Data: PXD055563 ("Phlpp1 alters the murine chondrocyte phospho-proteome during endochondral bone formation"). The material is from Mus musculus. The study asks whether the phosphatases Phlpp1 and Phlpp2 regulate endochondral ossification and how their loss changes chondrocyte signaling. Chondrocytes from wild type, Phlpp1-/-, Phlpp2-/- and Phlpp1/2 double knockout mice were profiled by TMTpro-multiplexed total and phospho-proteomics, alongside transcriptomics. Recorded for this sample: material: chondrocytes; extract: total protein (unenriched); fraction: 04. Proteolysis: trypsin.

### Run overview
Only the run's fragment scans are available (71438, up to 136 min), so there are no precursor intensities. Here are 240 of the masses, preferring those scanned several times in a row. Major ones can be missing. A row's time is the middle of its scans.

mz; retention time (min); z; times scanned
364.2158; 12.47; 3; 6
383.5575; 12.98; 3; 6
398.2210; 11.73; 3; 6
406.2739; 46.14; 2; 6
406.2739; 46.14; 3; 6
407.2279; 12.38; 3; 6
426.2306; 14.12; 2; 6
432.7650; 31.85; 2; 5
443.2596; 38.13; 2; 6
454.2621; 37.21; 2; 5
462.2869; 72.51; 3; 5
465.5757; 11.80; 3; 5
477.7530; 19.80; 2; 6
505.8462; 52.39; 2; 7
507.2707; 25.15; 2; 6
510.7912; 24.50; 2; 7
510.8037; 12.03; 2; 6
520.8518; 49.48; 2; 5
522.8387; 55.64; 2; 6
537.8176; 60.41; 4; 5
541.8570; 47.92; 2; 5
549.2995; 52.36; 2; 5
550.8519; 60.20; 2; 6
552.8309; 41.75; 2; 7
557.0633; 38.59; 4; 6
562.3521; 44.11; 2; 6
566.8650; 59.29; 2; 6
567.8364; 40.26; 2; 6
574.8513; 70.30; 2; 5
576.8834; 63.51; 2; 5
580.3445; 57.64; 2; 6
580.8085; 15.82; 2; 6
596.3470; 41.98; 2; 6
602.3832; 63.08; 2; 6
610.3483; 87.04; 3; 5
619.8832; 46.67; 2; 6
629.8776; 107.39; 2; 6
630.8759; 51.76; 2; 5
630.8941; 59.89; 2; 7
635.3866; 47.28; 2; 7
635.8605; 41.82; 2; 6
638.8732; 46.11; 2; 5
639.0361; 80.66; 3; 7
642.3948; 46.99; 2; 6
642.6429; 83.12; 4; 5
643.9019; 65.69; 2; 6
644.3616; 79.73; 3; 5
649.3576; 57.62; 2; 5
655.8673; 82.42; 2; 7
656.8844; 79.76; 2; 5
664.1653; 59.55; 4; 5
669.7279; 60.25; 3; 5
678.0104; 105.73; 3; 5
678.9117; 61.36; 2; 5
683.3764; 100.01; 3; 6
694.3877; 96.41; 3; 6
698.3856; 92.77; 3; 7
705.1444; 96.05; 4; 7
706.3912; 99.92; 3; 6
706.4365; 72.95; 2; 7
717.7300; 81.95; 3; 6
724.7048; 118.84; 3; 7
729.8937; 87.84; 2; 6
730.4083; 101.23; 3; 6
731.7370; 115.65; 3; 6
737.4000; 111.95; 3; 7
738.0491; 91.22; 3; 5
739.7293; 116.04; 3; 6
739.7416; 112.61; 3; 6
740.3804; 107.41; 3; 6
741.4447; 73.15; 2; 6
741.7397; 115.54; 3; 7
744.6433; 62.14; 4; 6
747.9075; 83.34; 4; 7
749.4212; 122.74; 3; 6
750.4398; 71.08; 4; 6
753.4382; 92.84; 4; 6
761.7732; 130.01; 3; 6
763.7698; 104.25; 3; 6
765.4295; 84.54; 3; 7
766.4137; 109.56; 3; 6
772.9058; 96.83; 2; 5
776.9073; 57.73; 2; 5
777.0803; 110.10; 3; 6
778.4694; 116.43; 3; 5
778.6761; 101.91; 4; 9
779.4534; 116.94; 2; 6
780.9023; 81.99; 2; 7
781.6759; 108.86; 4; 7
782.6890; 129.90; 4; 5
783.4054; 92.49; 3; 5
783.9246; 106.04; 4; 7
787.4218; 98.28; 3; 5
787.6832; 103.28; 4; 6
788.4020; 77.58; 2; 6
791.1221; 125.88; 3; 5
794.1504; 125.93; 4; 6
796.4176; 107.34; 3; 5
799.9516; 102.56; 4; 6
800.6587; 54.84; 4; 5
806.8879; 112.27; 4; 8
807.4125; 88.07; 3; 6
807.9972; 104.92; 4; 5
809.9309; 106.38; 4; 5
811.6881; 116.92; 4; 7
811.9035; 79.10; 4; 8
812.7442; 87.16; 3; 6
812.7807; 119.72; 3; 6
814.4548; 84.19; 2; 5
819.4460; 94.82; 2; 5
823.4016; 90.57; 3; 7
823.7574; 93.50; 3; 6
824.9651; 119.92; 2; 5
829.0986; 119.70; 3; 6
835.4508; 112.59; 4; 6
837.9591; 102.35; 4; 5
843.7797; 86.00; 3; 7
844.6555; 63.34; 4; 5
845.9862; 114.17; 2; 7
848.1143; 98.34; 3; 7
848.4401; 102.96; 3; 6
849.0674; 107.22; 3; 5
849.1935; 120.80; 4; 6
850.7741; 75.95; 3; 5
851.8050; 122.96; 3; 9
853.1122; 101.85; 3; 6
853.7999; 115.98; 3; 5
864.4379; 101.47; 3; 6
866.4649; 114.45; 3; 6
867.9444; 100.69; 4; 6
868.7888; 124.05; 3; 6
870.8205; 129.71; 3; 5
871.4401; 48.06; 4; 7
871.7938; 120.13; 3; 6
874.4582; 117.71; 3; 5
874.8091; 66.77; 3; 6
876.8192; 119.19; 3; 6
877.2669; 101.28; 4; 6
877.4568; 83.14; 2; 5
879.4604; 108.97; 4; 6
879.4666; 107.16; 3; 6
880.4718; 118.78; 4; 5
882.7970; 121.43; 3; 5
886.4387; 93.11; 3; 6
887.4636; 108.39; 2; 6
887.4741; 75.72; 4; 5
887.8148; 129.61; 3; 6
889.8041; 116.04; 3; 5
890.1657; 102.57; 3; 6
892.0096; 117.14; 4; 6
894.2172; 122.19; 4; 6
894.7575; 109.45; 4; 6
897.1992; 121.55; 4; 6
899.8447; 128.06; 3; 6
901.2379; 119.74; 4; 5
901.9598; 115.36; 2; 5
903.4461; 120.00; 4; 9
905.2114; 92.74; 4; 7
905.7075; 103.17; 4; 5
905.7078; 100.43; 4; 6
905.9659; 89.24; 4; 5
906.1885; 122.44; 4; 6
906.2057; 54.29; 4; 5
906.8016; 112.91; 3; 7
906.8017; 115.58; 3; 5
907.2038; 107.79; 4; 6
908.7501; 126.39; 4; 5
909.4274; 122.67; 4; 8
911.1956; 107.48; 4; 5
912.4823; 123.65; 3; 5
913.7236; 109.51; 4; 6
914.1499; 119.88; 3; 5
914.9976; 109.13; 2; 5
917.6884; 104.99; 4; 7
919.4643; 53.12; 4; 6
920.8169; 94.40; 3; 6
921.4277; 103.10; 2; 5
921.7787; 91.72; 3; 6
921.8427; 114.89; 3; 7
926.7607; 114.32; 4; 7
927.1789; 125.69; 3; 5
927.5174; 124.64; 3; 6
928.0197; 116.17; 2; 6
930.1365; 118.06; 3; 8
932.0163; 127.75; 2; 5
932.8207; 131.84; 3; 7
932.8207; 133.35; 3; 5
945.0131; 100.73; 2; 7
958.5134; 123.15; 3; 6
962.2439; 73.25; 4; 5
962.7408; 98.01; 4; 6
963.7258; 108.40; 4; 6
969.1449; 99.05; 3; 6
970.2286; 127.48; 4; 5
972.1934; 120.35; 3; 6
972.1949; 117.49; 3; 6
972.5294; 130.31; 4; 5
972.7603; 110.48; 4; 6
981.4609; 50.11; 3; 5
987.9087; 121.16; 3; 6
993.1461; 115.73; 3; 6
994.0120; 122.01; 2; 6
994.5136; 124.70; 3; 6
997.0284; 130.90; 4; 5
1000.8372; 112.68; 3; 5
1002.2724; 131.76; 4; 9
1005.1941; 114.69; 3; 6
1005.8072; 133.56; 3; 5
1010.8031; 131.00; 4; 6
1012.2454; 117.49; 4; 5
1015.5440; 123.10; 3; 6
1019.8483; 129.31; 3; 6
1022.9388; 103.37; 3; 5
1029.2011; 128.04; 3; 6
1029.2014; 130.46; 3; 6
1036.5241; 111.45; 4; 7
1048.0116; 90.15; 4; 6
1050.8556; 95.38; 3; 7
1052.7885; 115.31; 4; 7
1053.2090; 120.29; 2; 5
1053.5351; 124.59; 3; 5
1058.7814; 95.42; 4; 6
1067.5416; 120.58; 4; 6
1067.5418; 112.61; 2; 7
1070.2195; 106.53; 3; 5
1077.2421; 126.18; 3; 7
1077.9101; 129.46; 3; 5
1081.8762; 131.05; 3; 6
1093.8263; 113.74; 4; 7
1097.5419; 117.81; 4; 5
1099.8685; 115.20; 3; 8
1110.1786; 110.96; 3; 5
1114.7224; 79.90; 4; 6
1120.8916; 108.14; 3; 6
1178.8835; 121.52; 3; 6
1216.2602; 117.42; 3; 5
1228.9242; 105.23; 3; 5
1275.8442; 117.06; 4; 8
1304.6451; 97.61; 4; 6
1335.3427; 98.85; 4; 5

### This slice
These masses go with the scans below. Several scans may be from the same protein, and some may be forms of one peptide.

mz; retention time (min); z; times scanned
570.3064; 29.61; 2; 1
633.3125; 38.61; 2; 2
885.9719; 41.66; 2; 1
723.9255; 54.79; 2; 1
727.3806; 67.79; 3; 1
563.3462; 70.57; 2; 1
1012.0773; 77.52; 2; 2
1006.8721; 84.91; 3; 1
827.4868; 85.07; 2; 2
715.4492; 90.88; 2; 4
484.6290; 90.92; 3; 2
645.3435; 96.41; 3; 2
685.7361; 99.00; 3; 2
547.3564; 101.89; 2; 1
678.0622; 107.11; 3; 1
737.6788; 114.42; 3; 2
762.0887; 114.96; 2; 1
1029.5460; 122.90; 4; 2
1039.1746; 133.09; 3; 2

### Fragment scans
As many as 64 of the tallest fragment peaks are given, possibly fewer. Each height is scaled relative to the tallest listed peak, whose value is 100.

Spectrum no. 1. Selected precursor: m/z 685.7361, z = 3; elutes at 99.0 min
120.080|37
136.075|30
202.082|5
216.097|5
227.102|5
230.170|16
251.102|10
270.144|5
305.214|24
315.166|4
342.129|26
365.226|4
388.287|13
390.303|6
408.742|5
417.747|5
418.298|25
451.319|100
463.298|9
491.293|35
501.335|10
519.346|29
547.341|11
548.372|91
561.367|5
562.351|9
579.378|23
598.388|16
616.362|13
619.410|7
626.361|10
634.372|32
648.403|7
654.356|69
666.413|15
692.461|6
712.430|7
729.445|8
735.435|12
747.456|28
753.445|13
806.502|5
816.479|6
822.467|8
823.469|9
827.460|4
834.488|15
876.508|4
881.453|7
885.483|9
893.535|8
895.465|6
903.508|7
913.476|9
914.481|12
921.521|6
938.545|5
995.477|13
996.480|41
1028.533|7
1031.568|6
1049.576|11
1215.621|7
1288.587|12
Assignment: [TMTpro]-IESLSSQLSNLQK[TMTpro], 0.99
From: Lamin-B1 (Lmnb1, P14733)
Fragment annotation: 451.32 y1; 634.37 b3; 519.35 a2; 747.46 b4; 418.30 b1; 305.21 intact tag; 579.38 y2; 834.49 b5; 616.36 b3-H2O; 547.34 b2; 1049.58 b7; 562.35 y2-NH3; 729.45 b4-H2O; 893.54 y5; 903.51 b6-H2O; 692.46 y3; 921.52 b6; 390.30 a1; 816.48 b5-H2O; 1031.57 b7-H2O; 561.37 y2-H2O; 806.50 y4; 876.51 y5-NH3; 315.17 LSN internal

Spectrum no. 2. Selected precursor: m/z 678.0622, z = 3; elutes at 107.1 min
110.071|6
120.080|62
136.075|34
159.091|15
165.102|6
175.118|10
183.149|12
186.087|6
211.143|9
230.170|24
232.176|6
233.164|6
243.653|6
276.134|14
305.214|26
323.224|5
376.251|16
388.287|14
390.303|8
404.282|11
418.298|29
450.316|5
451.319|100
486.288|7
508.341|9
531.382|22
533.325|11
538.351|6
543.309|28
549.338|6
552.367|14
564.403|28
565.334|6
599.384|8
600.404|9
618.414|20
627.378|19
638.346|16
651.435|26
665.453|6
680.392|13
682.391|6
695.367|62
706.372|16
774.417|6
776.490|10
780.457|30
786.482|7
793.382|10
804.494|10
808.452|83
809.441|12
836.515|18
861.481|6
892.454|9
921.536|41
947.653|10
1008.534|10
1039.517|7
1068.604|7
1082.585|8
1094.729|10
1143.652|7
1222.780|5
Assignment: [TMTpro]-AFDGIIFQGQSLK[TMTpro], 0.99
From: Splicing factor U2AF 65 kDa subunit (U2af2, P26369)
Fragment annotation: 451.32 y1; 808.45 b5; 120.08 imm(F); 695.37 b4; 921.54 b6; 780.46 a5; 564.40 y2; 651.44 y3; 305.21 intact tag; 836.52 y5; 376.25 b1; 638.35 b3; 276.13 FQ internal; 1068.60 b7; 186.09 QG internal

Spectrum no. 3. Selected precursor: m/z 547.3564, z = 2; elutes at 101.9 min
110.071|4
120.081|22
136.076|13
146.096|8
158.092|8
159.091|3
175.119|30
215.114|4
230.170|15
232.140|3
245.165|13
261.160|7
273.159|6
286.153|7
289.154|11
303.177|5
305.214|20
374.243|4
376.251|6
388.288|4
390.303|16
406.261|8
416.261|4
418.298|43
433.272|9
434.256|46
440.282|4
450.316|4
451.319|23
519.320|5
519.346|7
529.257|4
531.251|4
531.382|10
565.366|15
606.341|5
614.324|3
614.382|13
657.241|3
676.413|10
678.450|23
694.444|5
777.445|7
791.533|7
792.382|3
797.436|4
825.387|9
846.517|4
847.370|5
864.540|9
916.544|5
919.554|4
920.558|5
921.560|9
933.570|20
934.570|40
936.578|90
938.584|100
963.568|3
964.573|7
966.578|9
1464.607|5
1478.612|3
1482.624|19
Assignment: [TMTpro]-IFLLAGR, 0.75 / [TMTpro]-LFILAGR, 0.10 / [TMTpro]-LFLIAGR, 0.10
These differ only by I and L, which have the same mass.
From: Tubby-related protein 3 (Tulp3, O88413)
Fragment annotation, taking the likeliest candidate: 418.30 b1; 175.12 y1; 678.45 b3; 120.08 imm(F); 305.21 intact tag; 390.30 a1; 565.37 b2; 676.41 y6; 158.09 y1-NH3; 791.53 b4; 286.15 y3-NH3; 303.18 y3; 215.11 y2-NH3; 416.26 y4; 374.24 FLL internal; 232.14 y2

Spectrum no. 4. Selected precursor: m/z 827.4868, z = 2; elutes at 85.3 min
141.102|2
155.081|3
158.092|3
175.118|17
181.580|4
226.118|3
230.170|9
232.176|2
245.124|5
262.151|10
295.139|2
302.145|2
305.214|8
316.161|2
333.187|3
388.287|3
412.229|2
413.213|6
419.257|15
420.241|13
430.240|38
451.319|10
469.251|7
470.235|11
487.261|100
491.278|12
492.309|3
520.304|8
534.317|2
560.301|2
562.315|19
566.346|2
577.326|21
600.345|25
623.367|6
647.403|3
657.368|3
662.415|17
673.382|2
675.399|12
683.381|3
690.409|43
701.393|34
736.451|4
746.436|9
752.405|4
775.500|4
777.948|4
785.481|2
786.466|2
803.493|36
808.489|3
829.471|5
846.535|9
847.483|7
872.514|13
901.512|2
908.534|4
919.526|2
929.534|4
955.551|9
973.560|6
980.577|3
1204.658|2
Assignment: [TMTpro]-DAALATALGDK[TMTpro], 0.99
From: Lamin-B1 (Lmnb1, P14733)
Fragment annotation: 562.32 b3; 420.24 b1; 491.28 b2; 675.40 b4; 451.32 y1; 746.44 b5; 305.21 intact tag; 847.48 b6; 623.37 y3; 829.47 b6-H2O; 908.53 y6; 736.45 y4; 647.40 a4; 566.35 y2; 534.32 a3

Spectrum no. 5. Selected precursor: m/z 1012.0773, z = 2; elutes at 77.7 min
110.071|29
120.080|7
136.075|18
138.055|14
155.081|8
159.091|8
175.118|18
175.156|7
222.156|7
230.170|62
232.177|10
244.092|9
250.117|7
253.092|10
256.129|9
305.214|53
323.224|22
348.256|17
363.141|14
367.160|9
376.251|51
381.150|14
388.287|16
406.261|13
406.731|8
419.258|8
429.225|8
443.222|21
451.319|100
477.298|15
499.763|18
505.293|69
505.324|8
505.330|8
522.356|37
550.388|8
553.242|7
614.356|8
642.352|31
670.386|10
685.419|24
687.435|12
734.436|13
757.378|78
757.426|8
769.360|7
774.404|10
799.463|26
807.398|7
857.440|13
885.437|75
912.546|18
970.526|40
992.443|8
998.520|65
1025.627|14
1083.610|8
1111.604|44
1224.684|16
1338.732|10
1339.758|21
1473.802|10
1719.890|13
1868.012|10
Assignment: [TMTpro]-AEHDQLLLNYAK[TMTpro], 0.99
From: Lamin-B1 (Lmnb1, P14733)
Fragment annotation: 451.32 y1; 757.38 b4; 885.44 b5; 505.29 b2; 998.52 b6; 305.21 intact tag; 376.25 b1; 1111.60 b7; 970.53 a6; 522.36 y2; 642.35 b3; 110.07 imm(H); 799.46 y4; 685.42 y3; 912.55 y5; 499.76 b6^2; 136.08 imm(Y); 348.26 a1; 1224.68 b8; 477.30 a2; 381.15 HDQ internal; 1025.63 y6; 857.44 a5; 253.09 HD internal; 1338.73 b9; 244.09 DQ internal; 505.33 y2-NH3; 614.36 a3; 1083.61 a7

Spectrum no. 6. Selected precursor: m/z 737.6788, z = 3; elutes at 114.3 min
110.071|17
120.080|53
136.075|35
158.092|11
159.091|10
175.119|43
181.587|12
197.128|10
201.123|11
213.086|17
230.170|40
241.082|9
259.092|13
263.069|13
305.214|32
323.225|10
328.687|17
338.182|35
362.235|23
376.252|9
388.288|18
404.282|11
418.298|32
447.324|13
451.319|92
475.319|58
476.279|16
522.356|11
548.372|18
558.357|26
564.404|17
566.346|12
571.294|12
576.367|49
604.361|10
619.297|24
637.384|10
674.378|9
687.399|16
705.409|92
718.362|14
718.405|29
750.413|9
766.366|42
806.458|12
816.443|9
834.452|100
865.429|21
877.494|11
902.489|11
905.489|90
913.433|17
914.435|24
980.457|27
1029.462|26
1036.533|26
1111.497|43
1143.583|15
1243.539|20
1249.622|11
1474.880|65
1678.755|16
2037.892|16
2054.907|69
Assignment: [TMTpro]-GITEEAMM[Oxidation]DFFNAQMR, 0.98
From: Splicing factor U2AF 65 kDa subunit (U2af2, P26369)
Fragment annotation: 834.45 b5; 705.41 b4; 905.49 b6; 475.32 b2; 120.08 imm(F); 576.37 b3; 1111.50 y9-CH4SO; 175.12 y1; 766.37 y6; 305.21 intact tag; 1036.53 b7; 558.36 b3-H2O; 619.30 y5; 362.24 b1; 548.37 a3; 913.43 y7; 687.40 b4-H2O; 259.09 EE internal; 263.07 M[Oxidation]D internal; 447.32 a2; 806.46 a5; 877.49 a6; 158.09 y1-NH3; 816.44 b5-H2O; 241.08 EE-H2O internal

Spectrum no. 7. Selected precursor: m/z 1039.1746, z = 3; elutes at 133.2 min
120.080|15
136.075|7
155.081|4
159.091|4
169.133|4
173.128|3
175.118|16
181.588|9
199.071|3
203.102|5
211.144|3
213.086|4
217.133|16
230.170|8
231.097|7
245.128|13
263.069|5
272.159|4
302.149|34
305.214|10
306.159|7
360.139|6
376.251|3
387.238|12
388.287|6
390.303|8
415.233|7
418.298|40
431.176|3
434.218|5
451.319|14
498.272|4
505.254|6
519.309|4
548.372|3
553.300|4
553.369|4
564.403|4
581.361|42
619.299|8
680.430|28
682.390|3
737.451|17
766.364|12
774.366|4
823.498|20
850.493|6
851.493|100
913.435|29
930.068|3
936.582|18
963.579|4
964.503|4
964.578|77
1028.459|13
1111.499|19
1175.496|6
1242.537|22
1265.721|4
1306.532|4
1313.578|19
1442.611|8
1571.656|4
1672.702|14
Assignment: [TMTpro]-LYVGNIPFGITEEAMM[Oxidation]DFFNAQMR picked at isotope +1, 0.90 / [TMTpro]-LYVGNIPFGITEEAM[Oxidation]MDFFNAQMR picked at isotope +1, 0.05
Positional isomers that this scan does not fully resolve.
From: Splicing factor U2AF 65 kDa subunit (U2af2, P26369)
Fragment annotation, taking the likeliest candidate: 851.49 b5; 964.58 b6; 581.36 b2; 418.30 b1; 302.15 PFG internal; 913.44 y7; 680.43 b3; 1242.54 y10-CH4SO; 823.50 a5; 1313.58 y11-CH4SO; 1111.50 y9-CH4SO; 936.58 a6; 737.45 b4; 217.13 PF-CO internal; 175.12 y1; 120.08 imm(F); 1672.70 y14-CH4SO; 1028.46 y8; 245.13 PF internal; 766.36 y6; 305.21 intact tag; 390.30 a1; 1442.61 y12-CH4SO; 619.30 y5; 136.08 imm(Y); 415.23 IPFG internal; 306.16 y2; 231.10 TE internal; 360.14 TEE internal; 505.25 y4; 1175.50 y9; 434.22 y3; 263.07 M[Oxidation]D internal; 203.10 TE-CO internal; 213.09 TE-H2O internal; 1265.72 b9; 272.16 GIT internal; 1306.53 y10; 1571.66 y13-CH4SO; 553.37 a2; 211.14 IP internal; 431.18 TEEA internal

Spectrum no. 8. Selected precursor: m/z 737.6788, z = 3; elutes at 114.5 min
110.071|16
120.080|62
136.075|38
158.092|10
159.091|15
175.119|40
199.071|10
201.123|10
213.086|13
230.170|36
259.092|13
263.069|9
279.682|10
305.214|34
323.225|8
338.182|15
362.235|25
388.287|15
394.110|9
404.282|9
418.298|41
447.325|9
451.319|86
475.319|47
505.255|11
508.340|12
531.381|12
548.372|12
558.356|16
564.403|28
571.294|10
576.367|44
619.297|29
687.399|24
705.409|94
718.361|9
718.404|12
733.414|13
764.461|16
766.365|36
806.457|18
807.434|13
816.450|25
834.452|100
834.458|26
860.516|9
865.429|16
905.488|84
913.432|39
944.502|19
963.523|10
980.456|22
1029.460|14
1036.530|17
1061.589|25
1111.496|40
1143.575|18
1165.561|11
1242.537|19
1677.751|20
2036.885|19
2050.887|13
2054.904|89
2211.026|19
Same precursor as scan 6 and at about the same time. Shared peaks include scan 6's b4, b5, b6, b7, y1, y5, y6 and y7.
Assignment: [TMTpro]-GITEEAMM[Oxidation]DFFNAQMR, 0.95
From: Splicing factor U2AF 65 kDa subunit (U2af2, P26369)
Fragment annotation: 834.45 b5; 705.41 b4; 905.49 b6; 120.08 imm(F); 475.32 b2; 576.37 b3; 175.12 y1; 1111.50 y9-CH4SO; 913.43 y7; 766.37 y6; 305.21 intact tag; 619.30 y5; 362.24 b1; 687.40 b4-H2O; 1242.54 y10-CH4SO; 2211.03 p; 806.46 a5; 1036.53 b7; 558.36 b3-H2O; 259.09 EE internal; 548.37 a3; 1165.56 b8-H2O; 505.26 y4; 158.09 y1-NH3; 447.33 a2; 263.07 M[Oxidation]D internal; 394.11 MM[Oxidation]D internal

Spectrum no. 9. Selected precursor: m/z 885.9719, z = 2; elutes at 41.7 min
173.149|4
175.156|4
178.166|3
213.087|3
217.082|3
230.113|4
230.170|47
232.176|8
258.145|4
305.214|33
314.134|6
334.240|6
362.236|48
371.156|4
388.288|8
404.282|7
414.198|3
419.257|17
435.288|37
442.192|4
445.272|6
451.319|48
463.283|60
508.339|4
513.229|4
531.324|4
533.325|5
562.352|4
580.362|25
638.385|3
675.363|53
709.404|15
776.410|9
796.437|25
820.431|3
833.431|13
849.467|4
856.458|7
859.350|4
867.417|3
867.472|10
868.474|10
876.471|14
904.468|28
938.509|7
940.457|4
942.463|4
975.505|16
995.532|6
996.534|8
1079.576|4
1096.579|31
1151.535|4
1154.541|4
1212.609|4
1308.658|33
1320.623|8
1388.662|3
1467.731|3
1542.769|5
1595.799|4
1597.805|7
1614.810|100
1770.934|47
Assignment: [TMTpro]-GTPDTGAASEEK[TMTpro], 0.99
From: Eukaryotic translation initiation factor 5B (Eif5b, Q05D44)
Fragment annotation: 463.28 b2; 675.36 b4; 362.24 b1; 451.32 y1; 1770.93 p; 435.29 a2; 305.21 intact tag; 1308.66 y10; 1096.58 y8; 904.47 b7; 796.44 y4; 580.36 y2; 975.51 b8; 709.40 y3; 876.47 a7; 833.43 b6; 868.47 y5+i; 867.47 y5; 776.41 b5; 996.53 y7+i; 1320.62 b11; 938.51 y6; 995.53 y7; 314.13 TPD internal; 445.27 b2-H2O; 334.24 a1; 513.23 PDTGAA internal; 371.16 PDTG internal; 849.47 y5-H2O; 442.19 PDTGA internal; 562.35 y2-H2O; 230.11 TGA internal; 213.09 PD internal; 217.08 DT internal

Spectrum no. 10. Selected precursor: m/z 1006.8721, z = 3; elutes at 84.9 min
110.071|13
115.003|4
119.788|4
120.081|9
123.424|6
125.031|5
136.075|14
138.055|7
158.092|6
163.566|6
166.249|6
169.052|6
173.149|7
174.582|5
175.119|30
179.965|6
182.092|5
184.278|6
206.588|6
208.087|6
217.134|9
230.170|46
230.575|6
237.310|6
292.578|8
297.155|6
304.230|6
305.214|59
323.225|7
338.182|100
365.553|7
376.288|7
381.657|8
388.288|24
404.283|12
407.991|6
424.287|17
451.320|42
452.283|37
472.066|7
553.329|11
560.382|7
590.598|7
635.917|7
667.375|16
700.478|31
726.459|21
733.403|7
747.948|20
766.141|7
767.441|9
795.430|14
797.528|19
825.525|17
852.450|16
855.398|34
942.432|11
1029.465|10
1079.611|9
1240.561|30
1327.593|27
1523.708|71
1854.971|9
Assignment: [TMTpro]-FTNQGPIK[TMTpro]PVSPNSSPFGTDYR picked at isotope +1, 0.99
From: CTTNBP2 N-terminal-like protein (Cttnbp2nl, Q99LJ0)
Fragment annotation: 338.18 y2; 1523.71 y14; 305.21 intact tag; 452.28 b1; 855.40 y7; 175.12 y1; 1240.56 y11; 1327.59 y12; 747.95 b8^2; 424.29 a1; 667.38 b3; 852.45 b5; 136.08 imm(Y); 795.43 b4; 553.33 b2; 942.43 y8; 1029.47 y9; 767.44 a4; 120.08 imm(F); 158.09 y1-NH3

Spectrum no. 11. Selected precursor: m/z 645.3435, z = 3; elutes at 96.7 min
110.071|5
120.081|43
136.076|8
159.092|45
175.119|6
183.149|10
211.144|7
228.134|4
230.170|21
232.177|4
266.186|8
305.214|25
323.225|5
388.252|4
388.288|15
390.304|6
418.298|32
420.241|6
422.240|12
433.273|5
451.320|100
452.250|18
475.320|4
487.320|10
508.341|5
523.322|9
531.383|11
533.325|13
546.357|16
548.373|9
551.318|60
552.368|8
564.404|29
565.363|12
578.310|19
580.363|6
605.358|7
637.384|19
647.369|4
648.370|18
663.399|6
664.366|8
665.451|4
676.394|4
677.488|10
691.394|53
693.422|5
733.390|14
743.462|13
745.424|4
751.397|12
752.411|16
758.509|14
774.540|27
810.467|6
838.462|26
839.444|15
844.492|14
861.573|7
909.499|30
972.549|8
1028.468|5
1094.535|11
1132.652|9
Assignment: [TMTpro]-IDMSLDDFQNK[TMTpro], 0.99
From: BCLAF1 and THRAP3 family member 3 (Bclaf3, A2AG58)
Fragment annotation: 451.32 y1; 120.08 imm(F); 418.30 b1; 305.21 intact tag; 733.39 b4-H2O; 533.33 b2; 565.36 y2; 751.40 b4; 1094.54 b7; 664.37 b3; 390.30 a1; 693.42 y3; 676.39 y3-NH3

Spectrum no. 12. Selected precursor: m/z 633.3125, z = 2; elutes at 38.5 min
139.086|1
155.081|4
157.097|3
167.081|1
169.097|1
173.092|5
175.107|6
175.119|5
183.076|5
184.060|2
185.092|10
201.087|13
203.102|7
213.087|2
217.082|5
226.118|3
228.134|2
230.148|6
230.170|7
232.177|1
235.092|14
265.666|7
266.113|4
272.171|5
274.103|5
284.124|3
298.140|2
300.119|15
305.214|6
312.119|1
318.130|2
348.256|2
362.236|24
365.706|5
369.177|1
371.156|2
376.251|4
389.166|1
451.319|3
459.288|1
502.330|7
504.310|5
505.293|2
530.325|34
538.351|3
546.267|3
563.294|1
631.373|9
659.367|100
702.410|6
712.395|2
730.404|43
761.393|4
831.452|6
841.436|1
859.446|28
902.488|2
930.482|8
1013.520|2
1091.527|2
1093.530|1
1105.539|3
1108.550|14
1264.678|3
Assignment: [TMTpro]-GPAEAEATTD, 0.99
From: Twinfilin-1 (Twf1, Q91YR1)
Fragment annotation: 659.37 b4; 730.40 b5; 530.33 b3; 859.45 b6; 362.24 b1; 235.09 y2; 201.09 AE internal; 185.09 TT-H2O internal; 631.37 a4; 930.48 b7; 203.10 TT internal; 502.33 a3; 831.45 a6; 305.21 intact tag; 175.11 TT-CO internal; 702.41 a5; 173.09 AT internal; 183.08 AE-H2O internal; 217.08 y2-H2O; 155.08 AT-H2O internal; 318.13 y3-H2O; 1013.52 b8-H2O; 298.14 PAE internal; 902.49 a7; 712.40 b5-H2O; 389.17 y4-H2O; 369.18 PAEA internal; 841.44 b6-H2O; 169.10 PA internal; 459.29 b2

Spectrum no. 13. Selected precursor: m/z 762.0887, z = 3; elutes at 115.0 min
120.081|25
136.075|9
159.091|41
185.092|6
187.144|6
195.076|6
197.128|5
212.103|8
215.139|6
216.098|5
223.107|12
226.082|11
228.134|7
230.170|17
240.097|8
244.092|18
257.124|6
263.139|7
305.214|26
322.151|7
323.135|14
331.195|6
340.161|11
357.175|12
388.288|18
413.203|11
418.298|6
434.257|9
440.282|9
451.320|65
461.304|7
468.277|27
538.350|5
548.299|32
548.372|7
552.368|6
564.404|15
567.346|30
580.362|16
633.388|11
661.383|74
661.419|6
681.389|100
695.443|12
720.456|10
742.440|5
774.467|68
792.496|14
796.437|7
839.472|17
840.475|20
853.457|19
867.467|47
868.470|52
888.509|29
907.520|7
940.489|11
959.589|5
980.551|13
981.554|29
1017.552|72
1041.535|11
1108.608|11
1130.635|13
Assignment: [TMTpro]-ENIINELLTSGDTEK[TMTpro], 0.99
From: FAST kinase domain-containing protein 2, mitochondrial (Fastkd2, Q922E6)
Fragment annotation: 661.38 b3; 1017.55 b6; 774.47 b4; 451.32 y1; 548.30 b2; 888.51 b5; 305.21 intact tag; 853.46 y5; 580.36 y2; 1130.64 b7; 357.18 INE internal; 633.39 a3; 1041.54 y7; 940.49 y6; 434.26 b1; 796.44 y4

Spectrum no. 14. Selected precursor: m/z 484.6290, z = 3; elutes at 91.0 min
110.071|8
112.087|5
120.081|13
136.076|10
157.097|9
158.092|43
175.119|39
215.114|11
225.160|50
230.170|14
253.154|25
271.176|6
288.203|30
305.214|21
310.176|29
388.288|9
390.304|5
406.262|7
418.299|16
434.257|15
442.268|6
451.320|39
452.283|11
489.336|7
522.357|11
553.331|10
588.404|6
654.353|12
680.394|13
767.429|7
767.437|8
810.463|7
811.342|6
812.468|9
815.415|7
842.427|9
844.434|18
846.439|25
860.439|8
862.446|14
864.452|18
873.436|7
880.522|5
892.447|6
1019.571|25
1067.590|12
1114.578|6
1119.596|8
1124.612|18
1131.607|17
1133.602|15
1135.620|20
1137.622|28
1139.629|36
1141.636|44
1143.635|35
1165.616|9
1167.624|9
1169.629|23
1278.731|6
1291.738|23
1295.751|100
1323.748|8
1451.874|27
Assignment: [TMTpro]-LAVYIDK[TMTpro] plus a sodium ion in place of a proton (+21.982 Da), site not determined, 0.30
From: Lamin-B1 (Lmnb1, P14733), if the peptide is right
Fragment annotation: 451.32 y1; 1451.87 p; 305.21 intact tag; 418.30 b1; 136.08 imm(Y); 489.34 b2; 588.40 b3; 390.30 a1

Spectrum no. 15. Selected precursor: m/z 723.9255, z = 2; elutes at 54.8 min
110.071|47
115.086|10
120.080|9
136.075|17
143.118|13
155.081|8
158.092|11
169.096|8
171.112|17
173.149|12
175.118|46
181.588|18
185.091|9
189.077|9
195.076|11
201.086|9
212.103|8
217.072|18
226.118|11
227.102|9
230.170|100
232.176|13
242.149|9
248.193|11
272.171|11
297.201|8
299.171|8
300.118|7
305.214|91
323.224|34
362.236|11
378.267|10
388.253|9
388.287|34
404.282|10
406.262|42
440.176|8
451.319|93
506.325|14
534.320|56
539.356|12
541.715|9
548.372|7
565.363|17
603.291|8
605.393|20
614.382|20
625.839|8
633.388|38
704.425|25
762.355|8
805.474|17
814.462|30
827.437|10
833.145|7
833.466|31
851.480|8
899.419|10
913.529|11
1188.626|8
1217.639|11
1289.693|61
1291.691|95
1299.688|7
Assignment: [TMTpro]-TQVAEYK[TMTpro], 0.99
From: Golgi integral membrane protein 4 (Golim4, Q8BXA1)
Fragment annotation: 451.32 y1; 305.21 intact tag; 534.32 b2; 406.26 b1; 633.39 b3; 833.47 b5; 814.46 y4; 704.43 b4; 614.38 y2; 605.39 a3; 805.47 a5; 136.08 imm(Y); 506.33 a2; 913.53 y5; 378.27 a1; 299.17 QVA internal

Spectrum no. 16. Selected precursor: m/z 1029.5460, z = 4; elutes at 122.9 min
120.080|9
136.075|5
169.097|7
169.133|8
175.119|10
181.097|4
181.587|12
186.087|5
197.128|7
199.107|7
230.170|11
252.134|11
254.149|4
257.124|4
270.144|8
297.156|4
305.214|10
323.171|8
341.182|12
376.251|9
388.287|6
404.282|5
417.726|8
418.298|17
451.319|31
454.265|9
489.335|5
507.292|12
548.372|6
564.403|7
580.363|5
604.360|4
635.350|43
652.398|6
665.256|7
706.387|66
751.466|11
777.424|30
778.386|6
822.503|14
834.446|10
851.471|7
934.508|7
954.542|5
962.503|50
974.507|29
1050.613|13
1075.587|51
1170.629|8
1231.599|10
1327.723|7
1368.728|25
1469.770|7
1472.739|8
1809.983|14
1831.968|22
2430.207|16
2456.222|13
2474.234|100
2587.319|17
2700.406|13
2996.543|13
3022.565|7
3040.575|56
Assignment: [TMTpro]-AMQAAGQIPATALLPTMTPDGLAVTPTPVPVVGSQMTR, carrying a sodium ion in place of a proton (+21.982 Da) at an undetermined site, 0.40
From: Splicing factor U2AF 65 kDa subunit (U2af2, P26369), if the peptide is right
Fragment annotation: 2474.23 y24; 706.39 b4; 3040.58 y30; 1075.59 b8; 962.50 b7; 635.35 b3; 777.42 b5; 974.51 y9; 1368.73 y13; 2587.32 y25; 1809.98 y18; 2700.41 y26; 2456.22 y24-H2O; 341.18 PATA internal; 507.29 b2; 252.13 PAT-H2O internal; 834.45 b6; 305.21 intact tag; 175.12 y1; 454.27 PATAL internal; 376.25 b1; 1170.63 y11; 169.13 PV-CO internal; 270.14 PAT internal; 3022.57 y30-H2O; 934.51 a7; 197.13 PV internal; 665.26 PTMTPD[Cation:Na] internal; 1469.77 y14; 169.10 PA internal; 199.11 PT internal; 778.39 y7; 186.09 GQ internal; 257.12 AGQ internal; 181.10 PT-H2O internal

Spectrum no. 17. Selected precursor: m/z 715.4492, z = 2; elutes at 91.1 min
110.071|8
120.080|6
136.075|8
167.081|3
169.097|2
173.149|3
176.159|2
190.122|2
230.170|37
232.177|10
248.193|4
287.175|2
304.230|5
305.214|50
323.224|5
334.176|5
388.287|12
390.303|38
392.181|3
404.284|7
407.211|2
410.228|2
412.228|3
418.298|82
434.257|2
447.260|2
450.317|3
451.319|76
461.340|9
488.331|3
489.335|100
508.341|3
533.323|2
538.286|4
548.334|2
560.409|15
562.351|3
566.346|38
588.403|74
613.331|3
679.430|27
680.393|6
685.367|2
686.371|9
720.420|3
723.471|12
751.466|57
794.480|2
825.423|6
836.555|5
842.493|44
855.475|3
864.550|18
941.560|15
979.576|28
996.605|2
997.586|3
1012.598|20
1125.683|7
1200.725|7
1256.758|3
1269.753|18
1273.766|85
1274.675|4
Assignment: [TMTpro]-LAVYIDK[TMTpro], 0.99
From: Lamin-B1 (Lmnb1, P14733)
Fragment annotation: 489.34 b2; 418.30 b1; 451.32 y1; 588.40 b3; 751.47 b4; 305.21 intact tag; 842.49 y4; 566.35 y2; 390.30 a1; 979.58 b6; 679.43 y3; 1012.60 y6; 864.55 b5; 560.41 a3; 941.56 y5; 723.47 a4; 461.34 a2; 136.08 imm(Y); 334.18 AVY internal; 836.56 a5; 392.18 YID internal; 548.33 y2-H2O; 447.26 AVYI internal

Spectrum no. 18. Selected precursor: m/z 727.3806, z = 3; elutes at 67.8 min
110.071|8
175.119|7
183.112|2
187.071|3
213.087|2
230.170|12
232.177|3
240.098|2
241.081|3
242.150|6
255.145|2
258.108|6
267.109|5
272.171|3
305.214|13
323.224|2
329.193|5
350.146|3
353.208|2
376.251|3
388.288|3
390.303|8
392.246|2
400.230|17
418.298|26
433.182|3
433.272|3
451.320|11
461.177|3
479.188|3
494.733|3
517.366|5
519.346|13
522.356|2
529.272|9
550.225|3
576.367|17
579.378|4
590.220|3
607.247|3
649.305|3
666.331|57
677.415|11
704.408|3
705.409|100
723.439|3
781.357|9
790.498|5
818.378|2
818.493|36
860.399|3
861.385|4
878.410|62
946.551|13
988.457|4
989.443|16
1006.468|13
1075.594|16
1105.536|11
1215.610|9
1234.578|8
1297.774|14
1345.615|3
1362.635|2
Assignment: [TMTpro]-LTGELQEVQPN[Deamidated]HEAGPR, 0.99
From: Golgi integral membrane protein 4 (Golim4, Q8BXA1)
Fragment annotation: 705.41 b4; 878.41 y8; 666.33 y6; 818.49 b5; 418.30 b1; 400.23 y4; 576.37 b3; 1075.59 b7; 989.44 y9-NH3; 519.35 b2; 1006.47 y9; 305.21 intact tag; 946.55 b6; 677.42 a4; 1105.54 y10; 529.27 y5; 781.36 y7; 110.07 imm(H); 1234.58 y11; 390.30 a1; 175.12 y1; 258.11 QE internal; 242.15 LQ internal; 329.19 y3; 790.50 a5; 267.11 HE internal; 861.39 y8-NH3; 988.46 y9-H2O; 607.25 PN[Deamidated]HEAG internal; 350.15 PN[Deamidated]H internal; 479.19 PN[Deamidated]HE internal; 550.23 PN[Deamidated]HEA internal; 187.07 GE internal; 649.31 y6-NH3; 1345.62 y12-NH3; 494.73 y9-H2O^2; 860.40 y8-H2O; 272.17 y2; 240.10 QE-H2O internal; 213.09 PN[Deamidated] internal; 1362.64 y12; 255.15 y2-NH3

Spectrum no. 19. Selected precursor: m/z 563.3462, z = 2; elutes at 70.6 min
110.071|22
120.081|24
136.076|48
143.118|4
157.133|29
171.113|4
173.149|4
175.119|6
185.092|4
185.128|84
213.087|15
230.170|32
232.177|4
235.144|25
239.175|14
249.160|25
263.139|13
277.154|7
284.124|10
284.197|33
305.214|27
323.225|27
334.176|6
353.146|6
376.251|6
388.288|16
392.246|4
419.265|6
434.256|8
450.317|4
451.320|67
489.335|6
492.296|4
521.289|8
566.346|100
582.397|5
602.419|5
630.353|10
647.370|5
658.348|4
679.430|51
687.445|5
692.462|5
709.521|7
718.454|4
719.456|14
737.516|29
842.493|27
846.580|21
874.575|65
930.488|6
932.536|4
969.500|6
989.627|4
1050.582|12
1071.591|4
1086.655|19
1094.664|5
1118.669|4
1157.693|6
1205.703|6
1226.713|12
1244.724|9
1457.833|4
Relative to scan 17, the neutral mass is about 304.21 Da lighter. The peaks in common include that scan's y1, y2, y3 and y4. Moved by the same mass: scan 17's b2 to 185.13, b3 to 284.20.
Assignment: LAVYIDK[TMTpro], 0.98
From: Lamin-B1 (Lmnb1, P14733)
Fragment annotation: 566.35 y2; 185.13 b2; 451.32 y1; 679.43 y3; 136.08 imm(Y); 284.20 b3; 157.13 a2; 305.21 intact tag; 842.49 y4; 249.16 YI-CO internal; 235.14 VY-CO internal; 263.14 VY internal; 277.15 YI internal; 334.18 AVY internal; 143.12 AV-CO internal; 171.11 AV internal

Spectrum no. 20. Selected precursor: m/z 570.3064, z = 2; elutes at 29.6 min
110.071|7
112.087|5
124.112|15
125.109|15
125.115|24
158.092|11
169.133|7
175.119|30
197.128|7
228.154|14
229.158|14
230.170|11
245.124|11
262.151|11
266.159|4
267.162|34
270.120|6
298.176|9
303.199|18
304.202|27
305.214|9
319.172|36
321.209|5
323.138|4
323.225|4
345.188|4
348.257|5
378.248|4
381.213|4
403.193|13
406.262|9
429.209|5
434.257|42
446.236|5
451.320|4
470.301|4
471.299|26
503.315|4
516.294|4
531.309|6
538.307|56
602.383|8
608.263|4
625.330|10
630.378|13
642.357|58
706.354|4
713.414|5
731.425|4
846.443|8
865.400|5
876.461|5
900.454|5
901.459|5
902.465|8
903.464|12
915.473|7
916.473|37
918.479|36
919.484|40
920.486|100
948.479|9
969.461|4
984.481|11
Assignment: [TMTpro]-EPVTM[Oxidation]SR, 0.85
From: CTTNBP2 N-terminal-like protein (Cttnbp2nl, Q99LJ0)
Fragment annotation: 642.36 y6-CH4SO; 538.31 p-CH4SO^2; 434.26 b1; 175.12 y1; 630.38 b3; 262.15 y2; 245.12 y2-NH3; 158.09 y1-NH3; 406.26 a1; 305.21 intact tag; 602.38 a3; 531.31 b2; 713.41 b4-H2O; 112.09 imm(R-NH3); 446.24 y4-CH4SO; 503.32 a2; 731.43 b4; 706.35 y6; 345.19 y3-CH4SO

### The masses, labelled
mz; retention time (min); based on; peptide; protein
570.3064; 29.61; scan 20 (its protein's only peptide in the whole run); [TMTpro]-EPVTM[Oxidation]SR; Cttnbp2nl (rests on one peptide)
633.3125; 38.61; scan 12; [TMTpro]-GPAEAEATTD; Twf1
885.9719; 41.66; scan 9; [TMTpro]-GTPDTGAASEEK[TMTpro]; Eif5b
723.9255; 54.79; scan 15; [TMTpro]-TQVAEYK[TMTpro]; Golim4
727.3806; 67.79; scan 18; [TMTpro]-LTGELQEVQPN[Deamidated]HEAGPR; Golim4
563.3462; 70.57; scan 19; LAVYIDK[TMTpro]; Lmnb1
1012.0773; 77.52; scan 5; [TMTpro]-AEHDQLLLNYAK[TMTpro]; Lmnb1
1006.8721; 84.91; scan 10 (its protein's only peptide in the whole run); [TMTpro]-FTNQGPIK[TMTpro]PVSPNSSPFGTDYR picked at isotope +1; Cttnbp2nl (rests on one peptide)
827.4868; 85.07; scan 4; [TMTpro]-DAALATALGDK[TMTpro]; Lmnb1
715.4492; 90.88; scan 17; [TMTpro]-LAVYIDK[TMTpro]; Lmnb1
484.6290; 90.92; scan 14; [TMTpro]-LAVYIDK[TMTpro] and a sodium ion in place of a proton (+21.982 Da), position not fixed by the fragments (only a guess); Lmnb1, if the peptide is right
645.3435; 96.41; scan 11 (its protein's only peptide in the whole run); [TMTpro]-IDMSLDDFQNK[TMTpro]; Bclaf3 (rests on one peptide)
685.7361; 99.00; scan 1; [TMTpro]-IESLSSQLSNLQK[TMTpro]; Lmnb1
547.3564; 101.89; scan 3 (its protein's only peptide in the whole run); [TMTpro]-IFLLAGR (I or L uncertain); Tulp3 (rests on one peptide)
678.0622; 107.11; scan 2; [TMTpro]-AFDGIIFQGQSLK[TMTpro]; U2af2
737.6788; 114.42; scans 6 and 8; [TMTpro]-GITEEAMM[Oxidation]DFFNAQMR; U2af2
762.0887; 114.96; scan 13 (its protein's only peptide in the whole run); [TMTpro]-ENIINELLTSGDTEK[TMTpro]; Fastkd2 (rests on one peptide)
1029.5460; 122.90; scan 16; [TMTpro]-AMQAAGQIPATALLPTMTPDGLAVTPTPVPVVGSQMTR + a sodium ion in place of a proton (+21.982 Da) (site open) (only a guess); U2af2, if the peptide is right
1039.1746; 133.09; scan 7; [TMTpro]-LYVGNIPFGITEEAMM[Oxidation]DFFNAQMR picked at isotope +1 (site uncertain); U2af2

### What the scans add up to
- Scans 1, 4, 5, 17 and 19: 4 peptides of Lamin-B1 (Lmnb1, P14733). These scans cover residues 44-50, 113-124, 147-157 and 301-313 of its 588 residues. Scan 14 may belong here too.
- Scans 2, 6, 7 and 8: 3 peptides of Splicing factor U2AF 65 kDa subunit (U2af2, P26369). These scans cover residues 151-174 and 213-225 of its 475 residues. Scan 16 may belong here too.
- Scans 10 and 20: 2 peptides of CTTNBP2 N-terminal-like protein (Cttnbp2nl, Q99LJ0). These scans cover residues 292-298 and 512-533 of its 638 residues.
- Scans 15 and 18: 2 peptides of Golgi integral membrane protein 4 (Golim4, Q8BXA1). These scans cover residues 201-207 and 248-264 of its 655 residues.